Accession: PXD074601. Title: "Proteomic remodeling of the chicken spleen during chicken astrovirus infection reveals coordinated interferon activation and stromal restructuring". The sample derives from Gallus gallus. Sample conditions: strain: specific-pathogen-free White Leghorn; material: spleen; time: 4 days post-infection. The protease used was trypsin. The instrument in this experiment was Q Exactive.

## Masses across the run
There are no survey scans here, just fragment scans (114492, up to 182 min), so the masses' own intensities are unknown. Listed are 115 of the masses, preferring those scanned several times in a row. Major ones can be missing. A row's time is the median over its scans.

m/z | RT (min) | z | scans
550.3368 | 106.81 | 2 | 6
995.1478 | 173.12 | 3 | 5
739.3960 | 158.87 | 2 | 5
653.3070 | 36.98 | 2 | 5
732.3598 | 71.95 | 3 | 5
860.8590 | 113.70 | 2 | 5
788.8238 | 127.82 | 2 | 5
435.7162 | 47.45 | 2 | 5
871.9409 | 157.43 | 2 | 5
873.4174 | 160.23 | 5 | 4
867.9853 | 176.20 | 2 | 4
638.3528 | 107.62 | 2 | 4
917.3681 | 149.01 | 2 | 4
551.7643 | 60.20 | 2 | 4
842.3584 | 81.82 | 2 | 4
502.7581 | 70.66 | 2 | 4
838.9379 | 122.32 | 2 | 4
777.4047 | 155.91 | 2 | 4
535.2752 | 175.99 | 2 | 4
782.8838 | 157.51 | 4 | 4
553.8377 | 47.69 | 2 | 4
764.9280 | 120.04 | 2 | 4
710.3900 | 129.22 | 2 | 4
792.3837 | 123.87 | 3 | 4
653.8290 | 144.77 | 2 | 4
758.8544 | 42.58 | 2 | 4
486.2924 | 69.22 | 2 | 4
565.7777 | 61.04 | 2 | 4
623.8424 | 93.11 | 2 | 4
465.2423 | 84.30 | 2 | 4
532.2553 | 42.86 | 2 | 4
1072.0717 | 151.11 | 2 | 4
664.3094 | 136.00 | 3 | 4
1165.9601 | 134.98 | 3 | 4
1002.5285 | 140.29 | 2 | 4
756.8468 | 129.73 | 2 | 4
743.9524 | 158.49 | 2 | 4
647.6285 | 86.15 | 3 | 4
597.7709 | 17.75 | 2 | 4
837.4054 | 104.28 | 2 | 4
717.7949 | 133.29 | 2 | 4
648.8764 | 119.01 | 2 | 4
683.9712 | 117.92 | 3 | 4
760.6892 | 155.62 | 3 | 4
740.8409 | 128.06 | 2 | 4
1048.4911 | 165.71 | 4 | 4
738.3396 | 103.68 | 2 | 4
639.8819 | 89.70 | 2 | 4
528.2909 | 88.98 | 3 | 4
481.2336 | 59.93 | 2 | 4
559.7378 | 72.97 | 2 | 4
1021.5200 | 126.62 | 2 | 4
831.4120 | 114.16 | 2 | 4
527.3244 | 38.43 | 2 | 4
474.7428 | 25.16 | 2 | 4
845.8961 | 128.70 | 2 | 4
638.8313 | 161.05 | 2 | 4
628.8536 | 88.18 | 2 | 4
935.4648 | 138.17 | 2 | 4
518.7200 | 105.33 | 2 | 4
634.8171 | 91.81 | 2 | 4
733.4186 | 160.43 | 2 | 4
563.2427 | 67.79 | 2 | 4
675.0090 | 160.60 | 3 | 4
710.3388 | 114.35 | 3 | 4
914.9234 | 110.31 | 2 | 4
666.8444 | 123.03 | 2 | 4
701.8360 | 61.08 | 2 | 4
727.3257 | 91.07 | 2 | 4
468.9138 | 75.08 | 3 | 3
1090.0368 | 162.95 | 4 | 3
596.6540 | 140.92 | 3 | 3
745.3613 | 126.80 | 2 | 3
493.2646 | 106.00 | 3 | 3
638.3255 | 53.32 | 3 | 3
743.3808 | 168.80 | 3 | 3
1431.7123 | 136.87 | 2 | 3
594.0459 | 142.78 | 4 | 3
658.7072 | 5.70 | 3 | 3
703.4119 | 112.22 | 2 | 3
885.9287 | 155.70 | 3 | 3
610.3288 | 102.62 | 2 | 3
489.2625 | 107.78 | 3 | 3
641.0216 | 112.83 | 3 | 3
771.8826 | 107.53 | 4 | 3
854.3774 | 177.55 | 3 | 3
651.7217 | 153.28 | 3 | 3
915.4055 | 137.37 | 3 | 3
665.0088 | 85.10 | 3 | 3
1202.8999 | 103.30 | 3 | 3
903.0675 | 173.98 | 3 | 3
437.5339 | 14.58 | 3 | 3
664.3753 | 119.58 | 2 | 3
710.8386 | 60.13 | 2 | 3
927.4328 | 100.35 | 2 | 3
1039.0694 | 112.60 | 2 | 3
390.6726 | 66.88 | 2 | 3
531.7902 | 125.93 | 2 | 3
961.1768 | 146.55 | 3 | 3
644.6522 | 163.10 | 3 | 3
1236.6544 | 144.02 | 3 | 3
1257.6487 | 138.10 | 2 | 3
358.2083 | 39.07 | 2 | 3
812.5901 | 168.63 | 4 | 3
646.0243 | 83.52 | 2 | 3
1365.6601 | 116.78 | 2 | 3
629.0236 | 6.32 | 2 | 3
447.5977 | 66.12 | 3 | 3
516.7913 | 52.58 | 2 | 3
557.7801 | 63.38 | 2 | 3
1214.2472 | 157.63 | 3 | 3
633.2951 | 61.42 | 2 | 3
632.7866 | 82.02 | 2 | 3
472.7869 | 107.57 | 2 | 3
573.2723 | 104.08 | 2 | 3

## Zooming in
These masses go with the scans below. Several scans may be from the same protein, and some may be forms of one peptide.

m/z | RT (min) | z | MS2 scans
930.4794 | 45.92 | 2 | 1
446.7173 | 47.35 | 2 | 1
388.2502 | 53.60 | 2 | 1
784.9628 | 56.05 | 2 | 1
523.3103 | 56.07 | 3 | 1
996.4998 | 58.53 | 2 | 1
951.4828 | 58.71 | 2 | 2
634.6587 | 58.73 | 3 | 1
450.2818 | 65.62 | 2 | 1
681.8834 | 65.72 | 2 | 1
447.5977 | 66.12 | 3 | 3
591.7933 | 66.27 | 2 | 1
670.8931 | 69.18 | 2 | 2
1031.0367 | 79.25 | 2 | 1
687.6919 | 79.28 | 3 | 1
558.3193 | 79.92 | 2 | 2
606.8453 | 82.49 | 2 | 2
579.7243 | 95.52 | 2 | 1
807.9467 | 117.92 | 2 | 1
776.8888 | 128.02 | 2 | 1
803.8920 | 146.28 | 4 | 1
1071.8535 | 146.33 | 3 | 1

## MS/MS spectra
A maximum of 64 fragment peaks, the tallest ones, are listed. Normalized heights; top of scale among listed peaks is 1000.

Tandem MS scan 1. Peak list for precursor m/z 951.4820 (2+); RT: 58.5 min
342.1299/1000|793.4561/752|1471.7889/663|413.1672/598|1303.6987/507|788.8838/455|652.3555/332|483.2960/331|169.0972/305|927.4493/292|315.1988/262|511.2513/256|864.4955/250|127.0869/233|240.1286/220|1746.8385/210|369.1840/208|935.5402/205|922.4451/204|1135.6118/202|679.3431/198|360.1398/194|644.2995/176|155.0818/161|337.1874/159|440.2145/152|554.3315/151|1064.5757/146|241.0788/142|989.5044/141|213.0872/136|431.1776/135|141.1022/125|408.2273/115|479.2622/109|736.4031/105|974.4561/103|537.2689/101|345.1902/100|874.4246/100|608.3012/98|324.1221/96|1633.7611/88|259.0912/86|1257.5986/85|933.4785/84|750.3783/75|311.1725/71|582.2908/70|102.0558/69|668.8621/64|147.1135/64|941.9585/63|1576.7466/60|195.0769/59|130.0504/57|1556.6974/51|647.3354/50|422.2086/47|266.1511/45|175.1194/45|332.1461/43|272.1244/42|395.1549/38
Peak identities: 147.1135 = y1 +K, 315.1988 = y3 +PA, 483.2960 = y5 +PA, 554.3315 = y6 +A, 793.4561 = y9 +PAA, 864.4955 = y10 +A, 935.5402 = y11 +A, 1064.5757 = y12 +E, 1135.6118 = y13 +A, 1303.6987 = y15 +PA, 652.3555 = y15²⁺, 1471.7889 = y17 +PA, 736.4031 = y17²⁺, 130.0504 = b1 +[Acetyl]-S, 259.0912 = b2 +E, 360.1398 = b3 +T, 431.1776 = b4 +A, 241.0788 = b2-H2O, 342.1299 = b3-H2O, 413.1672 = b4-H2O, 102.0558 = a1, 332.1461 = a3, 141.1022 = int AP-CO, 169.0972 = int AP, 266.1511 = int PAP, 272.1244 = int AAE, 311.1725 = int APAA, 337.1874 = int APAP, 408.2273 = int PAPAA, 440.2145 = int PAAEA, 479.2622 = int PAAAPA, 511.2513 = int PAAEAA, 537.2689 = int PAPAAE
Putative IDs:
1. [Acetyl]-SETAPAPAAEAAPAAAPAPAK (0.99)
From: Histone H1.11L (P08287)

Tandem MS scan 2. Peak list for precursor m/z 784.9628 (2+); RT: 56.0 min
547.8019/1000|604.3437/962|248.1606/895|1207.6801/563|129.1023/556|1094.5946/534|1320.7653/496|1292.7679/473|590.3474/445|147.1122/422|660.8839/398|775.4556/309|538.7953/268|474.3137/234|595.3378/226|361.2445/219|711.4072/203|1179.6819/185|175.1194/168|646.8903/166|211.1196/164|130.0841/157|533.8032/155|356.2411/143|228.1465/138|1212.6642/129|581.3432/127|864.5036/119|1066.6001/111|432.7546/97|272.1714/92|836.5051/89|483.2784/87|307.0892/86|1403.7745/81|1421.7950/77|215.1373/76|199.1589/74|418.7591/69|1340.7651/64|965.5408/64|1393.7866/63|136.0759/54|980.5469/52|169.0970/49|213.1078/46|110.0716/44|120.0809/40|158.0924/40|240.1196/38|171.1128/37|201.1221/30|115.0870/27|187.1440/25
Peak identities: 147.1122 = y1 +K, 248.1606 = y2 +T, 361.2445 = y3 +I, 1212.6642 = y12, 1340.7651 = y13 +K, 228.1465 = b2 +AR, 356.2411 = b3 +K, 581.3432 = b6 +PAG, 864.5036 = b9 +PSV, 432.7546 = b9²⁺, 965.5408 = b10 +T, 483.2784 = b10²⁺, 1094.5946 = b11 +E, 547.8019 = b11²⁺, 1207.6801 = b12 +L, 604.3437 = b12²⁺, 1320.7653 = b13 +I, 660.8839 = b13²⁺, 1421.7950 = b14 +T, 711.4072 = b14²⁺, 129.1023 = y1-H2O, 130.0841 = y1-NH3, 211.1196 = b2-NH3, 538.7953 = b11-H2O²⁺, 595.3378 = b12-H2O²⁺, 836.5051 = a9, 1066.6001 = a11, 1179.6819 = a12, 1292.7679 = a13, 775.4556 = parent-H2O²⁺, 169.0970 = int PA, 187.1440 = int IT-CO, 201.1221 = int VT, 215.1373 = int IT
Putative IDs:
1. ARKPAGPSVTELITK selected as M+1 (0.99)
From: Histone H1.11L (P08287)

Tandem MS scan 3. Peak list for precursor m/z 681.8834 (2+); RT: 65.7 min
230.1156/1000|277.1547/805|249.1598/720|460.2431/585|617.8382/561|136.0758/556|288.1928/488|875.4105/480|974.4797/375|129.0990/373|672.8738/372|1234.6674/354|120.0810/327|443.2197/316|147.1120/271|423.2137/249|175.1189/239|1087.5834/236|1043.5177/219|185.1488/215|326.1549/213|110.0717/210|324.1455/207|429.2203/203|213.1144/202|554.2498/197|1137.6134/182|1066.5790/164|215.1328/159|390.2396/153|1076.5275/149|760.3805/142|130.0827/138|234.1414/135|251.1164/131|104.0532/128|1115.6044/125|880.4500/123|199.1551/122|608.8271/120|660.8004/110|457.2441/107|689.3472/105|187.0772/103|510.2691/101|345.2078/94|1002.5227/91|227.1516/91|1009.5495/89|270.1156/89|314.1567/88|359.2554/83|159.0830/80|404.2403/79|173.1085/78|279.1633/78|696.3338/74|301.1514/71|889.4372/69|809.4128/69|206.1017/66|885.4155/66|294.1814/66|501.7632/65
Peak identities: 147.1120 = y1 +K, 1009.5495 = y9, 1066.5790 = y10 +G, 1137.6134 = y11 +A, 1234.6674 = y12 +P, 617.8382 = y12²⁺, 889.4372 = b9, 1002.5227 = b10 +L, 501.7632 = b10²⁺, 1115.6044 = b11 +I, 608.8271 = b12²⁺ +T, 672.8738 = parent-H2O²⁺
Putative IDs:
1. KPAGPSVTELITK and a sodium ion in place of a proton (+21.982 Da), position not fixed by the fragments (0.90)
From: Histone H1.11L (P08287)

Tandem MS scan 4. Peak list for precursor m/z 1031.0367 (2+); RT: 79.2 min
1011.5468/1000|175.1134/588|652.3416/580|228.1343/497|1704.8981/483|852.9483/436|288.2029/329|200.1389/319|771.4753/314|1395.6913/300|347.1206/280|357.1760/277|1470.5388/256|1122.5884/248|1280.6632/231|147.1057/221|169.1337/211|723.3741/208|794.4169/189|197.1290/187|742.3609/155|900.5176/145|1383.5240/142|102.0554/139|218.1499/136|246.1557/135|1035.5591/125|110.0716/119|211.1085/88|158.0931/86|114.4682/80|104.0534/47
Peak identities: 218.1499 = y2 +AK, 652.3416 = y6, 723.3741 = y7 +A, 794.4169 = y8 +A, 1035.5591 = y10 +IQ, 1122.5884 = y11 +S, 1280.6632 = y13 +SA, 1395.6913 = y14 +D, 1704.8981 = y17 +PVL, 852.9483 = y17²⁺, 228.1343 = b2 +NL, 357.1760 = b3 +E, 211.1085 = b2-NH3, 200.1389 = a2, 169.1337 = int PV-CO, 197.1290 = int PV, 102.0554 = imm E, 110.0716 = imm H
Putative IDs:
1. NLEPVLDSASIQAAPEHAAK (0.99)
From: Uncharacterized protein (RCJMB04_13l14, Q5ZK19)

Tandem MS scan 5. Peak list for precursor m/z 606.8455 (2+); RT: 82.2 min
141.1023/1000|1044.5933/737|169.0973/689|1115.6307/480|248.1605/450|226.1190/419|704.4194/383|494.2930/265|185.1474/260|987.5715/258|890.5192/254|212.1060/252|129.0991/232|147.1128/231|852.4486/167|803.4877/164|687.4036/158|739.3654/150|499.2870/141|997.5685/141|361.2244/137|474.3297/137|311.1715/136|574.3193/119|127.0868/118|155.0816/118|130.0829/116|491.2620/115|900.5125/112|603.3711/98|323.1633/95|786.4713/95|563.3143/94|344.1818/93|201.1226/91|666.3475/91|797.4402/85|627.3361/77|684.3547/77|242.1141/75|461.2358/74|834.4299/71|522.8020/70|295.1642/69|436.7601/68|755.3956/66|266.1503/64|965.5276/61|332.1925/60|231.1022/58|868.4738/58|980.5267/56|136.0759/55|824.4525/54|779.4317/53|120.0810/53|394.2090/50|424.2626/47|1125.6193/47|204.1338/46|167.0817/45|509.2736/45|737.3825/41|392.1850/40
Against scan 3, the neutral mass is about 150.08 Da lighter. Shared peaks include scan 3's y1. Moved by the same mass: scan 3's b9 to 739.3654 (b8 here), b10 to 852.4486 (b9 here), b11 to 965.5276 (b10 here).
Peak identities: 147.1128 = y1 +K, 248.1605 = y2 +T, 474.3297 = y4 +LI, 603.3711 = y5 +E, 704.4194 = y6 +T, 803.4877 = y7 +V, 890.5192 = y8 +S, 987.5715 = y9 +P, 494.2930 = y9²⁺, 1044.5933 = y10 +G, 522.8020 = y10²⁺, 1115.6307 = y11 +A, 169.0973 = b2 +PA, 226.1190 = b3 +G, 509.2736 = b6 +PSV, 739.3654 = b8 +TE, 852.4486 = b9 +L, 965.5276 = b10 +I, 436.7601 = y8-H2O²⁺, 491.2620 = b6-H2O, 834.4299 = b9-H2O, 141.1023 = a2, 824.4525 = a9, 127.0868 = int GP-CO, 155.0816 = int GP, 201.1226 = int VT, 242.1141 = int GPS, 344.1818 = int TEL, 627.3361 = int PSVTEL
Putative IDs:
1. PAGPSVTELITK (0.99)
From: Histone H1.11L (P08287)

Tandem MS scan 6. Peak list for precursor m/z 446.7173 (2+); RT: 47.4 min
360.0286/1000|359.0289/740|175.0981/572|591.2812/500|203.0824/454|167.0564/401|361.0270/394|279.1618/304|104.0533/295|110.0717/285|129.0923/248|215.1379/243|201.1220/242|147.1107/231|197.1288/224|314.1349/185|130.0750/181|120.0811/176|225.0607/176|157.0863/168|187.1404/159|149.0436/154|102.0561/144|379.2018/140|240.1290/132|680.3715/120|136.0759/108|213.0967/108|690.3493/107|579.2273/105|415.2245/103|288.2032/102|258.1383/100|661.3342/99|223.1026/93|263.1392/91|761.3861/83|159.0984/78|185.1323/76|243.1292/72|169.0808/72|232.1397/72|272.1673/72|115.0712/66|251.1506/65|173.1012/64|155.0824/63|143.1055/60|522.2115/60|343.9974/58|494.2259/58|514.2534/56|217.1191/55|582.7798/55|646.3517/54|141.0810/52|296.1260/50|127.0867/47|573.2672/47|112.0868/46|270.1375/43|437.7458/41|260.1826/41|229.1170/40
Peak identities: 147.1107 = y1 +K, 379.2018 = y3 +TM, 494.2259 = y4 +D, 591.2812 = y5 +P, 690.3493 = y6 +V, 761.3861 = y7 +A, 203.0824 = b2 +MA, 573.2672 = y5-H2O, 104.0533 = imm M
Putative IDs:
1. MAVPDTMK (0.99)
From: Uncharacterized protein (RCJMB04_13l14, Q5ZK19)

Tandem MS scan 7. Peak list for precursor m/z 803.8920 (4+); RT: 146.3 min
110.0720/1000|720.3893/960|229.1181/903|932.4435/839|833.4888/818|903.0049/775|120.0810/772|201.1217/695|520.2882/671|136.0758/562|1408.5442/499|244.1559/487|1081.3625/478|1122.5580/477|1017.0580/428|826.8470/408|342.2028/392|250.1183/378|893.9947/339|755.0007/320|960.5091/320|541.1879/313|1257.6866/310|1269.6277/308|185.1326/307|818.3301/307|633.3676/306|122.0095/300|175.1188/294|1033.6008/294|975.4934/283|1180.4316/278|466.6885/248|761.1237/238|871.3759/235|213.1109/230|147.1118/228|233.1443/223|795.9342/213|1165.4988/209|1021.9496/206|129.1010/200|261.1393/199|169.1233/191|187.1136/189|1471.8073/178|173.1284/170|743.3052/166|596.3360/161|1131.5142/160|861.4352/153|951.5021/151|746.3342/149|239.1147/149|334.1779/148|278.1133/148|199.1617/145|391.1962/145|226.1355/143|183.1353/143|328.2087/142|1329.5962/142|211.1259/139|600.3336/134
Peak identities: 175.1188 = y1 +R, 520.2882 = y4 +PTF, 633.3676 = y5 +L, 833.4888 = y7 +IS, 1033.6008 = y9 +TV, 1257.6866 = y11 +SH, 1471.8073 = y13 +TI, 903.0049 = y16²⁺ +PVH, 960.5091 = y17²⁺ +D, 1017.0580 = y18²⁺ +L, 818.3301 = b7, 466.6885 = b8²⁺ +N, 1081.3625 = b9 +C[Methylthio], 541.1879 = b9²⁺, 1180.4316 = b10 +V, 1408.5442 = b12 +LD, 871.3759 = b15²⁺ +PVH, 1021.9496 = b18²⁺ +TIS, 795.9342 = y14-H2O²⁺, 893.9947 = y16-H2O²⁺, 951.5021 = y17-H2O²⁺, 173.1284 = int IS-CO, 201.1217 = int IS, 229.1181 = int LD, 239.1147 = int HT, 110.0720 = imm H, 120.0810 = imm F
Putative IDs:
1. SC[Methylthio]RPNDVNC[Methylthio]VLDPVHTISHTVISLPTFR (0.99)
From: Fibulin-1 (FBLN1, O73775)

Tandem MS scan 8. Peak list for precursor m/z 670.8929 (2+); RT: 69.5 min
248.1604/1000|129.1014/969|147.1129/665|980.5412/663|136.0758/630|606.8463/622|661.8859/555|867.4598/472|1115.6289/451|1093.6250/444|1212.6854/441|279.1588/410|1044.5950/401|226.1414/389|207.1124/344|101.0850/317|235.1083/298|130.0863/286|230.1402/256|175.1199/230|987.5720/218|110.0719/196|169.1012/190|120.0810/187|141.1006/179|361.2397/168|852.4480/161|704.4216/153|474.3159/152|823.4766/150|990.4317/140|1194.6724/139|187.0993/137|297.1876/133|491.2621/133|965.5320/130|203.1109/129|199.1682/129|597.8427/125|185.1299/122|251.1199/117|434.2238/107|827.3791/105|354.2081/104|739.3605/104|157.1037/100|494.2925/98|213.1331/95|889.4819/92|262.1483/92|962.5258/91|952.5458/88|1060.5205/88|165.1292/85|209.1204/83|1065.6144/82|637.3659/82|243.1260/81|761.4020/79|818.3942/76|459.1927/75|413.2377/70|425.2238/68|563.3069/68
Compared with scan 3, this peptide measures about 21.98 Da lighter. The peaks in common include that scan's y1. Shifted by that mass, divided by the ion's charge: scan 3's b9 to 867.4598, b10 to 980.5412, b11 to 1093.6250, b12²⁺ to 597.8427, y9 to 987.5720.
Peak identities: 147.1129 = y1 +K, 248.1604 = y2 +T, 361.2397 = y3 +I, 704.4216 = y6 +TEL, 987.5720 = y9 +PSV, 494.2925 = y9²⁺, 1044.5950 = y10 +G, 1115.6289 = y11 +A, 1212.6854 = y12 +P, 606.8463 = y12²⁺, 637.3659 = b7, 867.4598 = b9 +TE, 980.5412 = b10 +L, 1093.6250 = b11 +I, 1194.6724 = b12 +T, 597.8427 = b12²⁺, 129.1014 = y1-H2O, 130.0863 = y1-NH3, 425.2238 = b9-H2O²⁺, 962.5258 = b10-H2O, 952.5458 = a10, 661.8859 = parent-H2O²⁺
Putative IDs:
1. KPAGPSVTELITK (0.99)
From: Histone H1.11L (P08287)

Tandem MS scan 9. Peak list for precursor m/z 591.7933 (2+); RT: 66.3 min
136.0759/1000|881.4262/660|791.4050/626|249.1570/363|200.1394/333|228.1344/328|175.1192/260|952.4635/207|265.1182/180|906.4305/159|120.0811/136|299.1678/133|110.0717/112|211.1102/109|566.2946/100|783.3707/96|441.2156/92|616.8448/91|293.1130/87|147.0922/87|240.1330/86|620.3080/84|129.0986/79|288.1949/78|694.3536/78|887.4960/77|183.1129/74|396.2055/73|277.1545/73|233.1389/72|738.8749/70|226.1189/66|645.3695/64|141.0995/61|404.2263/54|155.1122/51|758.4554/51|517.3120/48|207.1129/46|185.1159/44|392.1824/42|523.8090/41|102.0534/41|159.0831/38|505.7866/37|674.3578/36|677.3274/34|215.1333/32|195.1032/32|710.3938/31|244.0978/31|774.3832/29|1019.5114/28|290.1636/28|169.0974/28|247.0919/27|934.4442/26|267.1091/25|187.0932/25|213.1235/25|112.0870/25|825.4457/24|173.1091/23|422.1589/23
Peak identities: 175.1192 = y1 +R, 566.2946 = y4 +YID, 694.3536 = y5 +Q, 791.4050 = y6 +P, 396.2055 = y6²⁺, 906.4305 = y7 +D, 1019.5114 = y8 +L, 277.1545 = b2 +YL, 392.1824 = b3 +D, 677.3274 = y5-NH3, 774.3832 = y6-NH3, 249.1570 = a2, 112.0870 = imm R-NH3, 136.0759 = imm Y
Putative IDs:
1. YLDPQYIDR (0.99)
From: Uncharacterized protein (RCJMB04_13l14, Q5ZK19)

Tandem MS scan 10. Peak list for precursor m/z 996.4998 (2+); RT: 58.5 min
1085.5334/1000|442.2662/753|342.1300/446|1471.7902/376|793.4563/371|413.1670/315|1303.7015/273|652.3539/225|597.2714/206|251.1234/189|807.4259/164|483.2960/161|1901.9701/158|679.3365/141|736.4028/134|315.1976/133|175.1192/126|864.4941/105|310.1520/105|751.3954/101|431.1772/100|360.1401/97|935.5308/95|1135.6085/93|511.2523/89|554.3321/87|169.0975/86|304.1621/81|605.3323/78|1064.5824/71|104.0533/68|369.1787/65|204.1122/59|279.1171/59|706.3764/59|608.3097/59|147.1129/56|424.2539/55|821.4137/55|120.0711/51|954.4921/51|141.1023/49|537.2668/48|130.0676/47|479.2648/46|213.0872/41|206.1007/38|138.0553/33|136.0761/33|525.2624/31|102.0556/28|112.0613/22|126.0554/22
Peak identities: 147.1129 = y1 +K, 483.2960 = y5, 554.3321 = y6 +A, 793.4563 = y9 +PAA, 864.4941 = y10 +A, 935.5308 = y11 +A, 1064.5824 = y12 +E, 1135.6085 = y13 +A, 1303.7015 = y15 +PA, 652.3539 = y15²⁺, 1471.7902 = y17 +PA, 736.4028 = y17²⁺, 369.1787 = int PAAE, 479.2648 = int PAAAPA, 511.2523 = int PAAEAA, 537.2668 = int PAPAAE, 102.0556 = imm E, 104.0533 = imm M
Putative IDs:
1. MSETAPAPAAEAAPAAAPAPAK selected as M+1 (0.99)
From: Histone H1.11L (P08287)

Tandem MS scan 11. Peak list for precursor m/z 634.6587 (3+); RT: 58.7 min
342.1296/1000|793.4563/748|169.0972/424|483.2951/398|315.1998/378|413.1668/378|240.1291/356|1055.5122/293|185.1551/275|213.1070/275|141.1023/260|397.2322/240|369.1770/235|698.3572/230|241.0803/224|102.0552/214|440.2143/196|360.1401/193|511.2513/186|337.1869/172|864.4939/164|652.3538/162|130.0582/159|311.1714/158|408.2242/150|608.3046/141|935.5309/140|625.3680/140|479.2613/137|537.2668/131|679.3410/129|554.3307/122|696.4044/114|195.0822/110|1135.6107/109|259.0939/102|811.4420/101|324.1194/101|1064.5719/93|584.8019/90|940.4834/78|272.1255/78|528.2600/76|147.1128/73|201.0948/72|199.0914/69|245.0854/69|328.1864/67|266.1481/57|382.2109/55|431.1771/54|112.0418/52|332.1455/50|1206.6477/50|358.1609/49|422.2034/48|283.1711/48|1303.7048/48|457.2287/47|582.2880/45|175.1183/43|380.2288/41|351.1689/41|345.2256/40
The same neutral mass as scan 1, in a different charge state and at about the same time. The peaks in common include that scan's y6, y9, y10, y11, y12, y13, y15 and y15²⁺.
Peak identities: 147.1128 = y1 +K, 315.1998 = y3 +PA, 483.2951 = y5 +PA, 554.3307 = y6 +A, 625.3680 = y7 +A, 696.4044 = y8 +A, 793.4563 = y9 +P, 397.2322 = y9²⁺, 864.4939 = y10 +A, 935.5309 = y11 +A, 1064.5719 = y12 +E, 1135.6107 = y13 +A, 1206.6477 = y14 +A, 1303.7048 = y15 +P, 652.3538 = y15²⁺, 259.0939 = b2 +[Acetyl]-SE, 360.1401 = b3 +T, 431.1771 = b4 +A, 241.0803 = b2-H2O, 342.1296 = b3-H2O, 413.1668 = b4-H2O, 102.0552 = a1, 332.1455 = a3, 141.1023 = int AP-CO, 169.0972 = int AP, 266.1481 = int PAP, 272.1255 = int AAE, 311.1714 = int APAA, 337.1869 = int APAP, 369.1770 = int PAAE, 408.2242 = int PAPAA, 440.2143 = int PAAEA, 479.2613 = int PAAAPA, 511.2513 = int PAAEAA, 537.2668 = int PAPAAE
Putative IDs:
1. [Acetyl]-SETAPAPAAEAAPAAAPAPAK (0.99)
From: Histone H1.11L (P08287)

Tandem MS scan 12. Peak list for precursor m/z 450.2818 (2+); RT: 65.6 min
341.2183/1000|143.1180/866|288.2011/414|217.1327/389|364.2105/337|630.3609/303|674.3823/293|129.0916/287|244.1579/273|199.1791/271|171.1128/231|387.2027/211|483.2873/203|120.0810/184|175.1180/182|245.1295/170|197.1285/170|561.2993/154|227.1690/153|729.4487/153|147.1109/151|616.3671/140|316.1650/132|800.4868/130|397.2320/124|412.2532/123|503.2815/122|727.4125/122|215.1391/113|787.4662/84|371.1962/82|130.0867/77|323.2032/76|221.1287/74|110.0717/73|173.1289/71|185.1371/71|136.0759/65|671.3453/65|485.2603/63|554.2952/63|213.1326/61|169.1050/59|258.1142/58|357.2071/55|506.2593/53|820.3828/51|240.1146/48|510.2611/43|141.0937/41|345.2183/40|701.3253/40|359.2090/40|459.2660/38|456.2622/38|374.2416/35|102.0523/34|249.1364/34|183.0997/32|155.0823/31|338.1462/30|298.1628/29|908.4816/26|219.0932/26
Peak identities: 147.1109 = y1 +K, 374.2416 = y3 +QV, 503.2815 = y4 +E, 616.3671 = y5 +L, 729.4487 = y6 +L, 800.4868 = y7 +A, 171.1128 = b2 +VA, 130.0867 = y1-NH3, 143.1180 = a2
Putative IDs:
1. VALLEQVK (0.99)
From: Uncharacterized protein (RCJMB04_13l14, Q5ZK19)
Apparently also in the isolation window: GIPFAAPPK (2+), giving 341.2183 = y3, 412.2532 = y4, 630.3609 = y6, 727.4125 = y7

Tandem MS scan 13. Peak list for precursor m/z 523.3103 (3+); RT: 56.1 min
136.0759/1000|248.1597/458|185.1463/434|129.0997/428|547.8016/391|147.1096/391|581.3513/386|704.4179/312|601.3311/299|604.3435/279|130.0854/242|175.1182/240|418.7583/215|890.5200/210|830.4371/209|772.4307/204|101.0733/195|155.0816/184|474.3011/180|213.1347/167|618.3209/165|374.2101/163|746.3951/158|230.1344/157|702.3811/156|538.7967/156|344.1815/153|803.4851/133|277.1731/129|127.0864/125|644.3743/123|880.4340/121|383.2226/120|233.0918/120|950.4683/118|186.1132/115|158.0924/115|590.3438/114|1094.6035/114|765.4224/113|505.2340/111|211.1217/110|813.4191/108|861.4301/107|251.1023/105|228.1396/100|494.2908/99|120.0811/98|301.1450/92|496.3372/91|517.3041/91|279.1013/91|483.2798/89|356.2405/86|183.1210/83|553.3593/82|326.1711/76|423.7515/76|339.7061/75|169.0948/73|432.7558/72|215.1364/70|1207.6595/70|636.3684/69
Against scan 8, the neutral mass is about 227.14 Da heavier. The peaks in common include that scan's y2, y6 and y9²⁺. Moved by the same mass: scan 8's b9 to 1094.6035 (b11 here).
Peak identities: 248.1597 = y2 +TK, 704.4179 = y6, 803.4851 = y7 +V, 890.5200 = y8 +S, 494.2908 = y9²⁺ +P, 356.2405 = b3 +ARK, 581.3513 = b6 +PAG, 339.7061 = b7²⁺ +P, 383.2226 = b8²⁺ +S, 432.7558 = b9²⁺ +V, 483.2798 = b10²⁺ +T, 1094.6035 = b11 +E, 547.8016 = b11²⁺, 604.3435 = b12²⁺ +L, 130.0854 = y1-NH3, 211.1217 = b2-NH3, 423.7515 = b9-H2O²⁺, 538.7967 = b11-H2O²⁺, 553.3593 = a6, 517.3041 = parent-H2O³⁺, 326.1711 = int TEL-H2O, 344.1815 = int TEL
Putative IDs:
1. ARKPAGPSVTELITK (0.99)
From: Histone H1.11L (P08287)

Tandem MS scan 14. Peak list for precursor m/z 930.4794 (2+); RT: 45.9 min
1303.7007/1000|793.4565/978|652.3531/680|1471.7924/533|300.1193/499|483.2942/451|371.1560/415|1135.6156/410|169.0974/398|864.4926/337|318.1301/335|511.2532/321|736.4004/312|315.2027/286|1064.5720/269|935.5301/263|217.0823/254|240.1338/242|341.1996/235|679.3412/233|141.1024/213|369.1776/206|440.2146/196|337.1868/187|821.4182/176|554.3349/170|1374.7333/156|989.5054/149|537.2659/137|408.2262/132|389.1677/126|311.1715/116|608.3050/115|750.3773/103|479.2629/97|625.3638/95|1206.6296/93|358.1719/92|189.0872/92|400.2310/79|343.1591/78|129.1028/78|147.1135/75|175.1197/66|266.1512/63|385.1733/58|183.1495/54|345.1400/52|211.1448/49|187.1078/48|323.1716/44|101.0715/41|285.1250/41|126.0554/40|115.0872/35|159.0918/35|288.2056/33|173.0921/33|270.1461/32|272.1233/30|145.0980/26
Compared with scan 1, the neutral mass is about 42.01 Da lighter. Recurring here: that scan's y10, y11, y12, y13, y15, y15²⁺, y17 and y17²⁺. Shifted by that mass: that scan's b2 to 217.0823, b3 to 318.1301, b4 to 389.1677.
Peak identities: 147.1135 = y1 +K, 315.2027 = y3 +PA, 483.2942 = y5 +PA, 554.3349 = y6 +A, 625.3638 = y7 +A, 793.4565 = y9 +PA, 864.4926 = y10 +A, 935.5301 = y11 +A, 1064.5720 = y12 +E, 1135.6156 = y13 +A, 1303.7007 = y15 +PA, 652.3531 = y15²⁺, 1374.7333 = y16 +A, 1471.7924 = y17 +P, 736.4004 = y17²⁺, 217.0823 = b2 +SE, 318.1301 = b3 +T, 389.1677 = b4 +A, 129.1028 = y1-H2O, 300.1193 = b3-H2O, 371.1560 = b4-H2O, 189.0872 = a2, 141.1024 = int AP-CO, 145.0980 = int TA-CO, 169.0974 = int AP, 173.0921 = int TA, 240.1338 = int APA, 266.1512 = int PAP, 270.1461 = int TAP, 272.1233 = int AAE, 311.1715 = int APAA, 337.1868 = int APAP, 343.1591 = int AAEA, 369.1776 = int PAAE, 408.2262 = int PAPAA, 440.2146 = int PAAEA, 479.2629 = int PAAAPA, 511.2532 = int PAAEAA, 537.2659 = int PAPAAE
Putative IDs:
1. SETAPAPAAEAAPAAAPAPAK (0.99)
From: Histone H1.11L (P08287)

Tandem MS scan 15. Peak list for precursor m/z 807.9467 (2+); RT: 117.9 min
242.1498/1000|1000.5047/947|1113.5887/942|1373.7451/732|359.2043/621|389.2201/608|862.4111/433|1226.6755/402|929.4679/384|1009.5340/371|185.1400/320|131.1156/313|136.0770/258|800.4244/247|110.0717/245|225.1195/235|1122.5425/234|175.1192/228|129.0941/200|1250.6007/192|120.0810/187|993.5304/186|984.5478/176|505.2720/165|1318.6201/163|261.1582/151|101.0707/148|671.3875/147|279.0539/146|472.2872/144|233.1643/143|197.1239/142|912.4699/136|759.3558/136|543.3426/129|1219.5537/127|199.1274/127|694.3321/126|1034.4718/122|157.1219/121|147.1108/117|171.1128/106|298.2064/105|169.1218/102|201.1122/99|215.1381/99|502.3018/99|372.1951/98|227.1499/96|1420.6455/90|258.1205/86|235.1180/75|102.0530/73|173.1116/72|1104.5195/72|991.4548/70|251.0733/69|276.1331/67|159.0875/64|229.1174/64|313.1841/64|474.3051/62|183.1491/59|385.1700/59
Peak identities: 175.1192 = y1 +R, 359.2043 = y3 +PS, 472.2872 = y4 +L, 671.3875 = y6 +QA, 800.4244 = y7 +E, 929.4679 = y8 +E, 1000.5047 = y9 +A, 1113.5887 = y10 +L, 1226.6755 = y11 +I, 1373.7451 = y12 +F, 242.1498 = b2 +LQ, 389.2201 = b3 +F, 502.3018 = b4 +I, 372.1951 = b3-NH3, 474.3051 = a4, 233.1643 = int FI-CO, 261.1582 = int FI, 276.1331 = int QF, 313.1841 = int QAL, 101.0707 = imm Q, 120.0810 = imm F
Putative IDs:
1. LQFILAEEQALPSR (0.99)
From: Uncharacterized protein (RCJMB04_13l14, Q5ZK19)

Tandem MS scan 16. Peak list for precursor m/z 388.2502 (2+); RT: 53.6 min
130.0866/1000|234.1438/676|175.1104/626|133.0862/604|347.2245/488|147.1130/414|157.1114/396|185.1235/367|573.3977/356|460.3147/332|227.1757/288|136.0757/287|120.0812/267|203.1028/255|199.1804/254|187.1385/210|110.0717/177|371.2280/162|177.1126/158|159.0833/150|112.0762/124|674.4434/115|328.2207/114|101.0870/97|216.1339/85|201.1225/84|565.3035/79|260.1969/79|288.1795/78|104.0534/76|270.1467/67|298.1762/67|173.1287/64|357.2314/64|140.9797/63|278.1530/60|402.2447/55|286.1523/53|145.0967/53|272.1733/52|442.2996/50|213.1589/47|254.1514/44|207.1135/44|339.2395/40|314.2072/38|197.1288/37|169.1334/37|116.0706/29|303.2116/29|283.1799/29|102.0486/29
Peak identities: 147.1130 = y1 +K, 234.1438 = y2 +S, 347.2245 = y3 +L, 460.3147 = y4 +L, 573.3977 = y5 +L, 674.4434 = y6 +T, 203.1028 = b2 +TT, 130.0866 = y1-NH3, 216.1339 = y2-H2O, 442.2996 = y4-H2O, 298.1762 = b3-H2O, 175.1104 = a2, 173.1287 = int LS-CO, 199.1804 = int LL-CO, 201.1225 = int LS, 227.1757 = int LL, 314.2072 = int LLS, 328.2207 = int TLL
Putative IDs:
1. TTLLLSK (0.95)
From: Uncharacterized protein (RCJMB04_13l14, Q5ZK19)

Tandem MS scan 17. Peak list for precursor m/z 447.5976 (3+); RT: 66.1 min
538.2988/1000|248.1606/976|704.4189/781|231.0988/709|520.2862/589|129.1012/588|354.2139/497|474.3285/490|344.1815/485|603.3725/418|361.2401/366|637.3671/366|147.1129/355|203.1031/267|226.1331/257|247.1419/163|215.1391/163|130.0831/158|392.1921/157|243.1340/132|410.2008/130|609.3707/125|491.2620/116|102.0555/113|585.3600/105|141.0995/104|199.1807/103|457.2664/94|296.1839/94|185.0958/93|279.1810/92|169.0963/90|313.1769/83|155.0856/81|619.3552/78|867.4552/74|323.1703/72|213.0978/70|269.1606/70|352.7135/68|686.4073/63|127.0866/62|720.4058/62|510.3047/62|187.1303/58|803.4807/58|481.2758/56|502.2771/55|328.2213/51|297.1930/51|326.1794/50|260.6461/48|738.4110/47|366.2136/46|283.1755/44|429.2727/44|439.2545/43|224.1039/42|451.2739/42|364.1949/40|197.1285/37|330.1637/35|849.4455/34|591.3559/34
Same neutral mass as scan 8, in a different charge state, but 3 min earlier. The peaks in common include that scan's b7, b9, y1, y2 and y6.
Peak identities: 147.1129 = y1 +K, 248.1606 = y2 +T, 474.3285 = y4 +LI, 603.3725 = y5 +E, 704.4189 = y6 +T, 352.7135 = y6²⁺, 803.4807 = y7 +V, 297.1930 = b3 +KPA, 354.2139 = b4 +G, 538.2988 = b6 +PS, 637.3671 = b7 +V, 738.4110 = b8 +T, 867.4552 = b9 +E, 129.1012 = y1-H2O, 585.3600 = y5-H2O, 686.4073 = y6-H2O, 279.1810 = b3-H2O, 169.0963 = b4-NH3²⁺, 520.2862 = b6-H2O, 260.6461 = b6-H2O²⁺, 619.3552 = b7-H2O, 720.4058 = b8-H2O, 849.4455 = b9-H2O, 510.3047 = a6, 609.3707 = a7, 197.1285 = int IT-H2O, 203.1031 = int TE-CO, 215.1391 = int IT, 231.0988 = int TE, 243.1340 = int EL, 323.1703 = int PAGP, 328.2213 = int LIT, 330.1637 = int VTE, 344.1815 = int TEL, 410.2008 = int PAGPS, 457.2664 = int TELI, 102.0555 = imm E
Putative IDs:
1. KPAGPSVTELITK (0.99)
From: Histone H1.11L (P08287)

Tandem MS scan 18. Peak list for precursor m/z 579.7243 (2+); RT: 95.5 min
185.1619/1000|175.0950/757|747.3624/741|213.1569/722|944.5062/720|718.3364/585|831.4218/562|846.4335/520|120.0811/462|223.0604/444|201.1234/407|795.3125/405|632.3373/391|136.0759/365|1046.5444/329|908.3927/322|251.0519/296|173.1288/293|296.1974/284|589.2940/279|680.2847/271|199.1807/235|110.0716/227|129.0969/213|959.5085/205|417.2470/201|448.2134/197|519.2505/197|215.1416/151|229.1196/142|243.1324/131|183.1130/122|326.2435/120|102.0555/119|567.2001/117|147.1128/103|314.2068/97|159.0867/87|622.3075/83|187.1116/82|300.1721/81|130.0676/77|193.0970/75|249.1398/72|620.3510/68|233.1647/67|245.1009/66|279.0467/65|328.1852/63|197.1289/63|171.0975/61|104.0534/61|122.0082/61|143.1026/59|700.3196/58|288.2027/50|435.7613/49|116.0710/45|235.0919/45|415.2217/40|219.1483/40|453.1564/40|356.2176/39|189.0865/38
Peak identities: 453.1564 = y3 +EC[Methylthio]R, 567.2001 = y4 +N, 680.2847 = y5 +I, 795.3125 = y6 +D, 908.3927 = y7 +I, 251.0519 = b2 +TC[Methylthio], 223.0604 = a2, 102.0555 = imm E
Putative IDs:
1. TC[Methylthio]IDINEC[Methylthio]R (0.90)
From: Fibulin-1 (FBLN1, O73775)

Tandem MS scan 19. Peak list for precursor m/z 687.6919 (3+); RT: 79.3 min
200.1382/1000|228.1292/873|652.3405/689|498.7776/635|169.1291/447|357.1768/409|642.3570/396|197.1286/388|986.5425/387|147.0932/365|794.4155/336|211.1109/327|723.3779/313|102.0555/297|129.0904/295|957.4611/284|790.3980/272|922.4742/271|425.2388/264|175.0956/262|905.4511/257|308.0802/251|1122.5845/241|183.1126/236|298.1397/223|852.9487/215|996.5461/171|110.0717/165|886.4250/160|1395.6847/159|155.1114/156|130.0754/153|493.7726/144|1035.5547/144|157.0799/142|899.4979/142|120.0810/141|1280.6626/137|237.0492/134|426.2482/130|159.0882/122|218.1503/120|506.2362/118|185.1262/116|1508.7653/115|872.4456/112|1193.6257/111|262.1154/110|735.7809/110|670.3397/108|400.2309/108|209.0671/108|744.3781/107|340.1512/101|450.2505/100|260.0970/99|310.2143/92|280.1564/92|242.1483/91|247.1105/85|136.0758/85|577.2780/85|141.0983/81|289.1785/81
The same neutral mass as scan 4, at another charge and at about the same time. The peaks in common include that scan's y6, y7, y8, y10, y11, y13, y14 and y17²⁺.
Peak identities: 218.1503 = y2 +AK, 426.2482 = y4 +HA, 652.3405 = y6 +PE, 723.3779 = y7 +A, 794.4155 = y8 +A, 922.4742 = y9 +Q, 1035.5547 = y10 +I, 1122.5845 = y11 +S, 1193.6257 = y12 +A, 1280.6626 = y13 +S, 1395.6847 = y14 +D, 1508.7653 = y15 +L, 852.9487 = y17²⁺ +PV, 357.1768 = b3 +NLE, 905.4511 = y9-NH3, 340.1512 = b3-NH3, 200.1382 = a2, 298.1397 = int APE, 310.2143 = int PVL, 425.2388 = int PVLD, 506.2362 = int PEHAA, 102.0555 = imm E, 110.0717 = imm H
Putative IDs:
1. NLEPVLDSASIQAAPEHAAK (0.99)
From: Uncharacterized protein (RCJMB04_13l14, Q5ZK19)

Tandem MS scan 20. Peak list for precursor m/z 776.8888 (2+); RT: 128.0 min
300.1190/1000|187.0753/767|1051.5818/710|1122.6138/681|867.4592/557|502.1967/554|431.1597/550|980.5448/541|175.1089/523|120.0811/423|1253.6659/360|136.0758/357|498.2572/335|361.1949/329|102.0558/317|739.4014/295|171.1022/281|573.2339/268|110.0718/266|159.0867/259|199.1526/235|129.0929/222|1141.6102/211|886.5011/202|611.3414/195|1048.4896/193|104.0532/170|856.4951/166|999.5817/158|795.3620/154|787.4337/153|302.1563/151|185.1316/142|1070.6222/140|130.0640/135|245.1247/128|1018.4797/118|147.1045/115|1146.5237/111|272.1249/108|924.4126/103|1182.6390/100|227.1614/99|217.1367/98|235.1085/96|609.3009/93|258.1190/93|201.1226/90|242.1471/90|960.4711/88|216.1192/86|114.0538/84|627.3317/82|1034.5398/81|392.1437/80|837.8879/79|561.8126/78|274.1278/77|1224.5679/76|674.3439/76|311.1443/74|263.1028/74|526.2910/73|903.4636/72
Peak identities: 361.1949 = y2 +WR, 498.2572 = y3 +H, 611.3414 = y4 +L, 739.4014 = y5 +Q, 867.4592 = y6 +Q, 980.5448 = y7 +L, 1051.5818 = y8 +A, 526.2910 = y8²⁺, 1122.6138 = y9 +A, 561.8126 = y9²⁺, 1253.6659 = y10 +M, 627.3317 = y10²⁺, 114.0538 = b1 +[Acetyl]-A, 300.1190 = b3 +GE, 431.1597 = b4 +M, 502.1967 = b5 +A, 573.2339 = b6 +A, 272.1249 = a3, 102.0558 = imm E, 104.0532 = imm M, 110.0718 = imm H
Putative IDs:
1. [Acetyl]-AGEMAALQQLHWR (0.99)
From: Uncharacterized protein (RCJMB04_13l14, Q5ZK19)

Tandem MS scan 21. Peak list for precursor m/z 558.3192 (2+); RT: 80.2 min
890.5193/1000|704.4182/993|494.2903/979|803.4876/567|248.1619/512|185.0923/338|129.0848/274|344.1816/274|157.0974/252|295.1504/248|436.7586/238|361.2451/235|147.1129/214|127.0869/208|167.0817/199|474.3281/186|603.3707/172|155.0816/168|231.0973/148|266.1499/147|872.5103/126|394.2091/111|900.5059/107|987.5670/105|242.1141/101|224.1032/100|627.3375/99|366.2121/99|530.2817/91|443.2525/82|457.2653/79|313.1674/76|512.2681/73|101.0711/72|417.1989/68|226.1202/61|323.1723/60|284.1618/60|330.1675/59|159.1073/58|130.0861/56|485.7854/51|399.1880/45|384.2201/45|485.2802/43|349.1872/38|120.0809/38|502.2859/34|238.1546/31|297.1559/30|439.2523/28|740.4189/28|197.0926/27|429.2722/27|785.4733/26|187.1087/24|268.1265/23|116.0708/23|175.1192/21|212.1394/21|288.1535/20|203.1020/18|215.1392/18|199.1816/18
Relative to scan 5, this peptide measures about 97.05 Da lighter. The peaks in common include that scan's y2, y4, y5, y6, y7, y8, y9 and y9²⁺.
Peak identities: 147.1129 = y1 +K, 248.1619 = y2 +T, 361.2451 = y3 +I, 474.3281 = y4 +L, 603.3707 = y5 +E, 704.4182 = y6 +T, 803.4876 = y7 +V, 890.5193 = y8 +S, 987.5670 = y9 +P, 494.2903 = y9²⁺, 226.1202 = b3 +AGP, 130.0861 = y1-NH3, 785.4733 = y7-H2O, 872.5103 = y8-H2O, 436.7586 = y8-H2O²⁺, 485.2802 = y9-H2O²⁺, 394.2091 = b5-H2O, 101.0711 = a2, 127.0869 = int GP-CO, 155.0816 = int GP, 157.0974 = int PS-CO, 167.0817 = int PS-H2O, 185.0923 = int PS, 187.1087 = int SV, 203.1020 = int TE-CO, 215.1392 = int IT, 224.1032 = int GPS-H2O, 231.0973 = int TE, 242.1141 = int GPS, 266.1499 = int PSV-H2O, 284.1618 = int PSV, 288.1535 = int SVT, 330.1675 = int VTE, 344.1816 = int TEL, 417.1989 = int SVTE, 443.2525 = int VTEL, 457.2653 = int TELI, 627.3375 = int PSVTEL, 485.7854 = y9-H2O²⁺ 13C
Putative IDs:
1. AGPSVTELITK (0.99)
From: Histone H1.11L (P08287)

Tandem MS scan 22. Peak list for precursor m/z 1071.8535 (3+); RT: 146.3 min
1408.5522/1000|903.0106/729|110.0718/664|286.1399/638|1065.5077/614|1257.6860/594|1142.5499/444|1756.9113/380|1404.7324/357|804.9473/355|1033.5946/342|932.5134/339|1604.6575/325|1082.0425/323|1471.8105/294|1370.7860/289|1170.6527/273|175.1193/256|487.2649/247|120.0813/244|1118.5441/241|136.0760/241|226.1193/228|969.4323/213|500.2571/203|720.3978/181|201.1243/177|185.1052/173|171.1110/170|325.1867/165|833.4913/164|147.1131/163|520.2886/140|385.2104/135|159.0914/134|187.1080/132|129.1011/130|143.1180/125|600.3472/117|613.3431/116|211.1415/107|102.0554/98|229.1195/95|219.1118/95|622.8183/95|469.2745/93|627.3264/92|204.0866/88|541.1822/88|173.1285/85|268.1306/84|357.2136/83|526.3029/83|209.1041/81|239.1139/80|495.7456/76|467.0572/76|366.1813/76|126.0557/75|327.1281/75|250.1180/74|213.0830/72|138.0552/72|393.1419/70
Peak identities: 175.1193 = y1 +R, 520.2886 = y4 +PTF, 720.3978 = y6 +SL, 833.4913 = y7 +I, 1033.5946 = y9 +TV, 1170.6527 = y10 +H, 1257.6860 = y11 +S, 1370.7860 = y12 +I, 1471.8105 = y13 +T, 804.9473 = y14²⁺ +H, 903.0106 = y16²⁺ +PV, 393.1419 = b3 +SC[Methylthio]R, 541.1822 = b9²⁺, 1408.5522 = b12 +VLD, 1604.6575 = b14 +PV, 969.4323 = b17-H2O²⁺, 1065.5077 = parent-H2O³⁺, 173.1285 = int IS-CO, 201.1243 = int IS, 229.1195 = int LD, 239.1139 = int HT, 327.1281 = int PND, 110.0718 = imm H, 120.0813 = imm F
Putative IDs:
1. SC[Methylthio]RPNDVNC[Methylthio]VLDPVHTISHTVISLPTFR selected as M+1 (0.90)
From: Fibulin-1 (FBLN1, O73775)

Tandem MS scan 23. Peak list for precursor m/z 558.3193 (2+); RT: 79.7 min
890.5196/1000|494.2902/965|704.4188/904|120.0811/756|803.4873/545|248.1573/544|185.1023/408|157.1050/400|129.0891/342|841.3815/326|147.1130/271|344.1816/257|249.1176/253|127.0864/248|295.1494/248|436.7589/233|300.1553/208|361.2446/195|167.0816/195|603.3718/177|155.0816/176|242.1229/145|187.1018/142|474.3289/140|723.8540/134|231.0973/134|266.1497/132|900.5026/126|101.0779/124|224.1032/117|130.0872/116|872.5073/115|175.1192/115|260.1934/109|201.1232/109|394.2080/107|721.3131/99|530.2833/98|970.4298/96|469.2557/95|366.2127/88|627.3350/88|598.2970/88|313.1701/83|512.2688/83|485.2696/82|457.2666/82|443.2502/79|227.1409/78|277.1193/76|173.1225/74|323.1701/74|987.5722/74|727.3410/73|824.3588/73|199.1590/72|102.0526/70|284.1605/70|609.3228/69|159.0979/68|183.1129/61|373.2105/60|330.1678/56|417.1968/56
Same precursor as scan 21. Recurring here: scan 21's y3, y4, y5, y6, y7, y8, y9 and y9²⁺.
Peak identities: 147.1130 = y1 +K, 248.1573 = y2 +T, 361.2446 = y3 +I, 474.3289 = y4 +L, 603.3718 = y5 +E, 704.4188 = y6 +T, 803.4873 = y7 +V, 890.5196 = y8 +S, 987.5722 = y9 +P, 494.2902 = y9²⁺, 130.0872 = y1-NH3, 872.5073 = y8-H2O, 436.7589 = y8-H2O²⁺, 394.2080 = b5-H2O, 127.0864 = int GP-CO, 155.0816 = int GP, 183.1129 = int VT-H2O, 201.1232 = int VT, 231.0973 = int TE, 266.1497 = int PSV-H2O, 284.1605 = int PSV, 330.1678 = int VTE, 344.1816 = int TEL, 417.1968 = int SVTE, 443.2502 = int VTEL, 457.2666 = int TELI, 627.3350 = int PSVTEL
Putative IDs:
1. AGPSVTELITK (0.99)
From: Histone H1.11L (P08287)

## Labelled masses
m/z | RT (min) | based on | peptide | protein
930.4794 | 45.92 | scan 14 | SETAPAPAAEAAPAAAPAPAK | Histone H1.11L (P08287)
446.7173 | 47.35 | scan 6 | MAVPDTMK | Uncharacterized protein (Q5ZK19)
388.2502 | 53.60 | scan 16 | TTLLLSK | Uncharacterized protein (Q5ZK19)
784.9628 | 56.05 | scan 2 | ARKPAGPSVTELITK selected as M+1 | Histone H1.11L (P08287)
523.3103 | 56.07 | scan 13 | ARKPAGPSVTELITK | Histone H1.11L (P08287)
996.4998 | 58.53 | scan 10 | MSETAPAPAAEAAPAAAPAPAK selected as M+1 | Histone H1.11L (P08287)
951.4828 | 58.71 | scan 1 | [Acetyl]-SETAPAPAAEAAPAAAPAPAK | Histone H1.11L (P08287)
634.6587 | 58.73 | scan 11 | [Acetyl]-SETAPAPAAEAAPAAAPAPAK | Histone H1.11L (P08287)
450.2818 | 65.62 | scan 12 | VALLEQVK | Uncharacterized protein (Q5ZK19)
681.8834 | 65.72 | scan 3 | KPAGPSVTELITK, carrying a sodium ion in place of a proton (+21.982 Da) at an undetermined site | Histone H1.11L (P08287)
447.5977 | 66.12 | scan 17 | KPAGPSVTELITK | Histone H1.11L (P08287)
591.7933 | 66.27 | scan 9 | YLDPQYIDR | Uncharacterized protein (Q5ZK19)
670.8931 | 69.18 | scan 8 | KPAGPSVTELITK | Histone H1.11L (P08287)
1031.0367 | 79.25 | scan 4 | NLEPVLDSASIQAAPEHAAK | Uncharacterized protein (Q5ZK19)
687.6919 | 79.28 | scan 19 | NLEPVLDSASIQAAPEHAAK | Uncharacterized protein (Q5ZK19)
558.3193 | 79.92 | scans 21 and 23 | AGPSVTELITK | Histone H1.11L (P08287)
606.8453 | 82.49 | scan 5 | PAGPSVTELITK | Histone H1.11L (P08287)
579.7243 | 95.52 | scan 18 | TC[Methylthio]IDINEC[Methylthio]R | FBLN1
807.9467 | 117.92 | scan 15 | LQFILAEEQALPSR | Uncharacterized protein (Q5ZK19)
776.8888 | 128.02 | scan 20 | [Acetyl]-AGEMAALQQLHWR | Uncharacterized protein (Q5ZK19)
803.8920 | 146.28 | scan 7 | SC[Methylthio]RPNDVNC[Methylthio]VLDPVHTISHTVISLPTFR | FBLN1
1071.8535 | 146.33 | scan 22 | SC[Methylthio]RPNDVNC[Methylthio]VLDPVHTISHTVISLPTFR selected as M+1 | FBLN1

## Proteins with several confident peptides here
- Scans 1, 2, 3, 5, 8, 10, 11, 13, 14, 17, 21 and 23: 6 peptides of Histone H1.11L (P08287). These scans cover residues 1-22 and 37-51 of its 225 residues.
- Scans 4, 6, 9, 12, 15, 16, 19 and 20: 7 peptides of Uncharacterized protein (RCJMB04_13l14, Q5ZK19). These scans cover residues 2-14, 66-124 and 156-162 of its 185 residues.
- Scans 7, 18 and 22: 2 peptides of Fibulin-1 (FBLN1, O73775). These scans cover residues 397-405 and 581-608 of its 704 residues.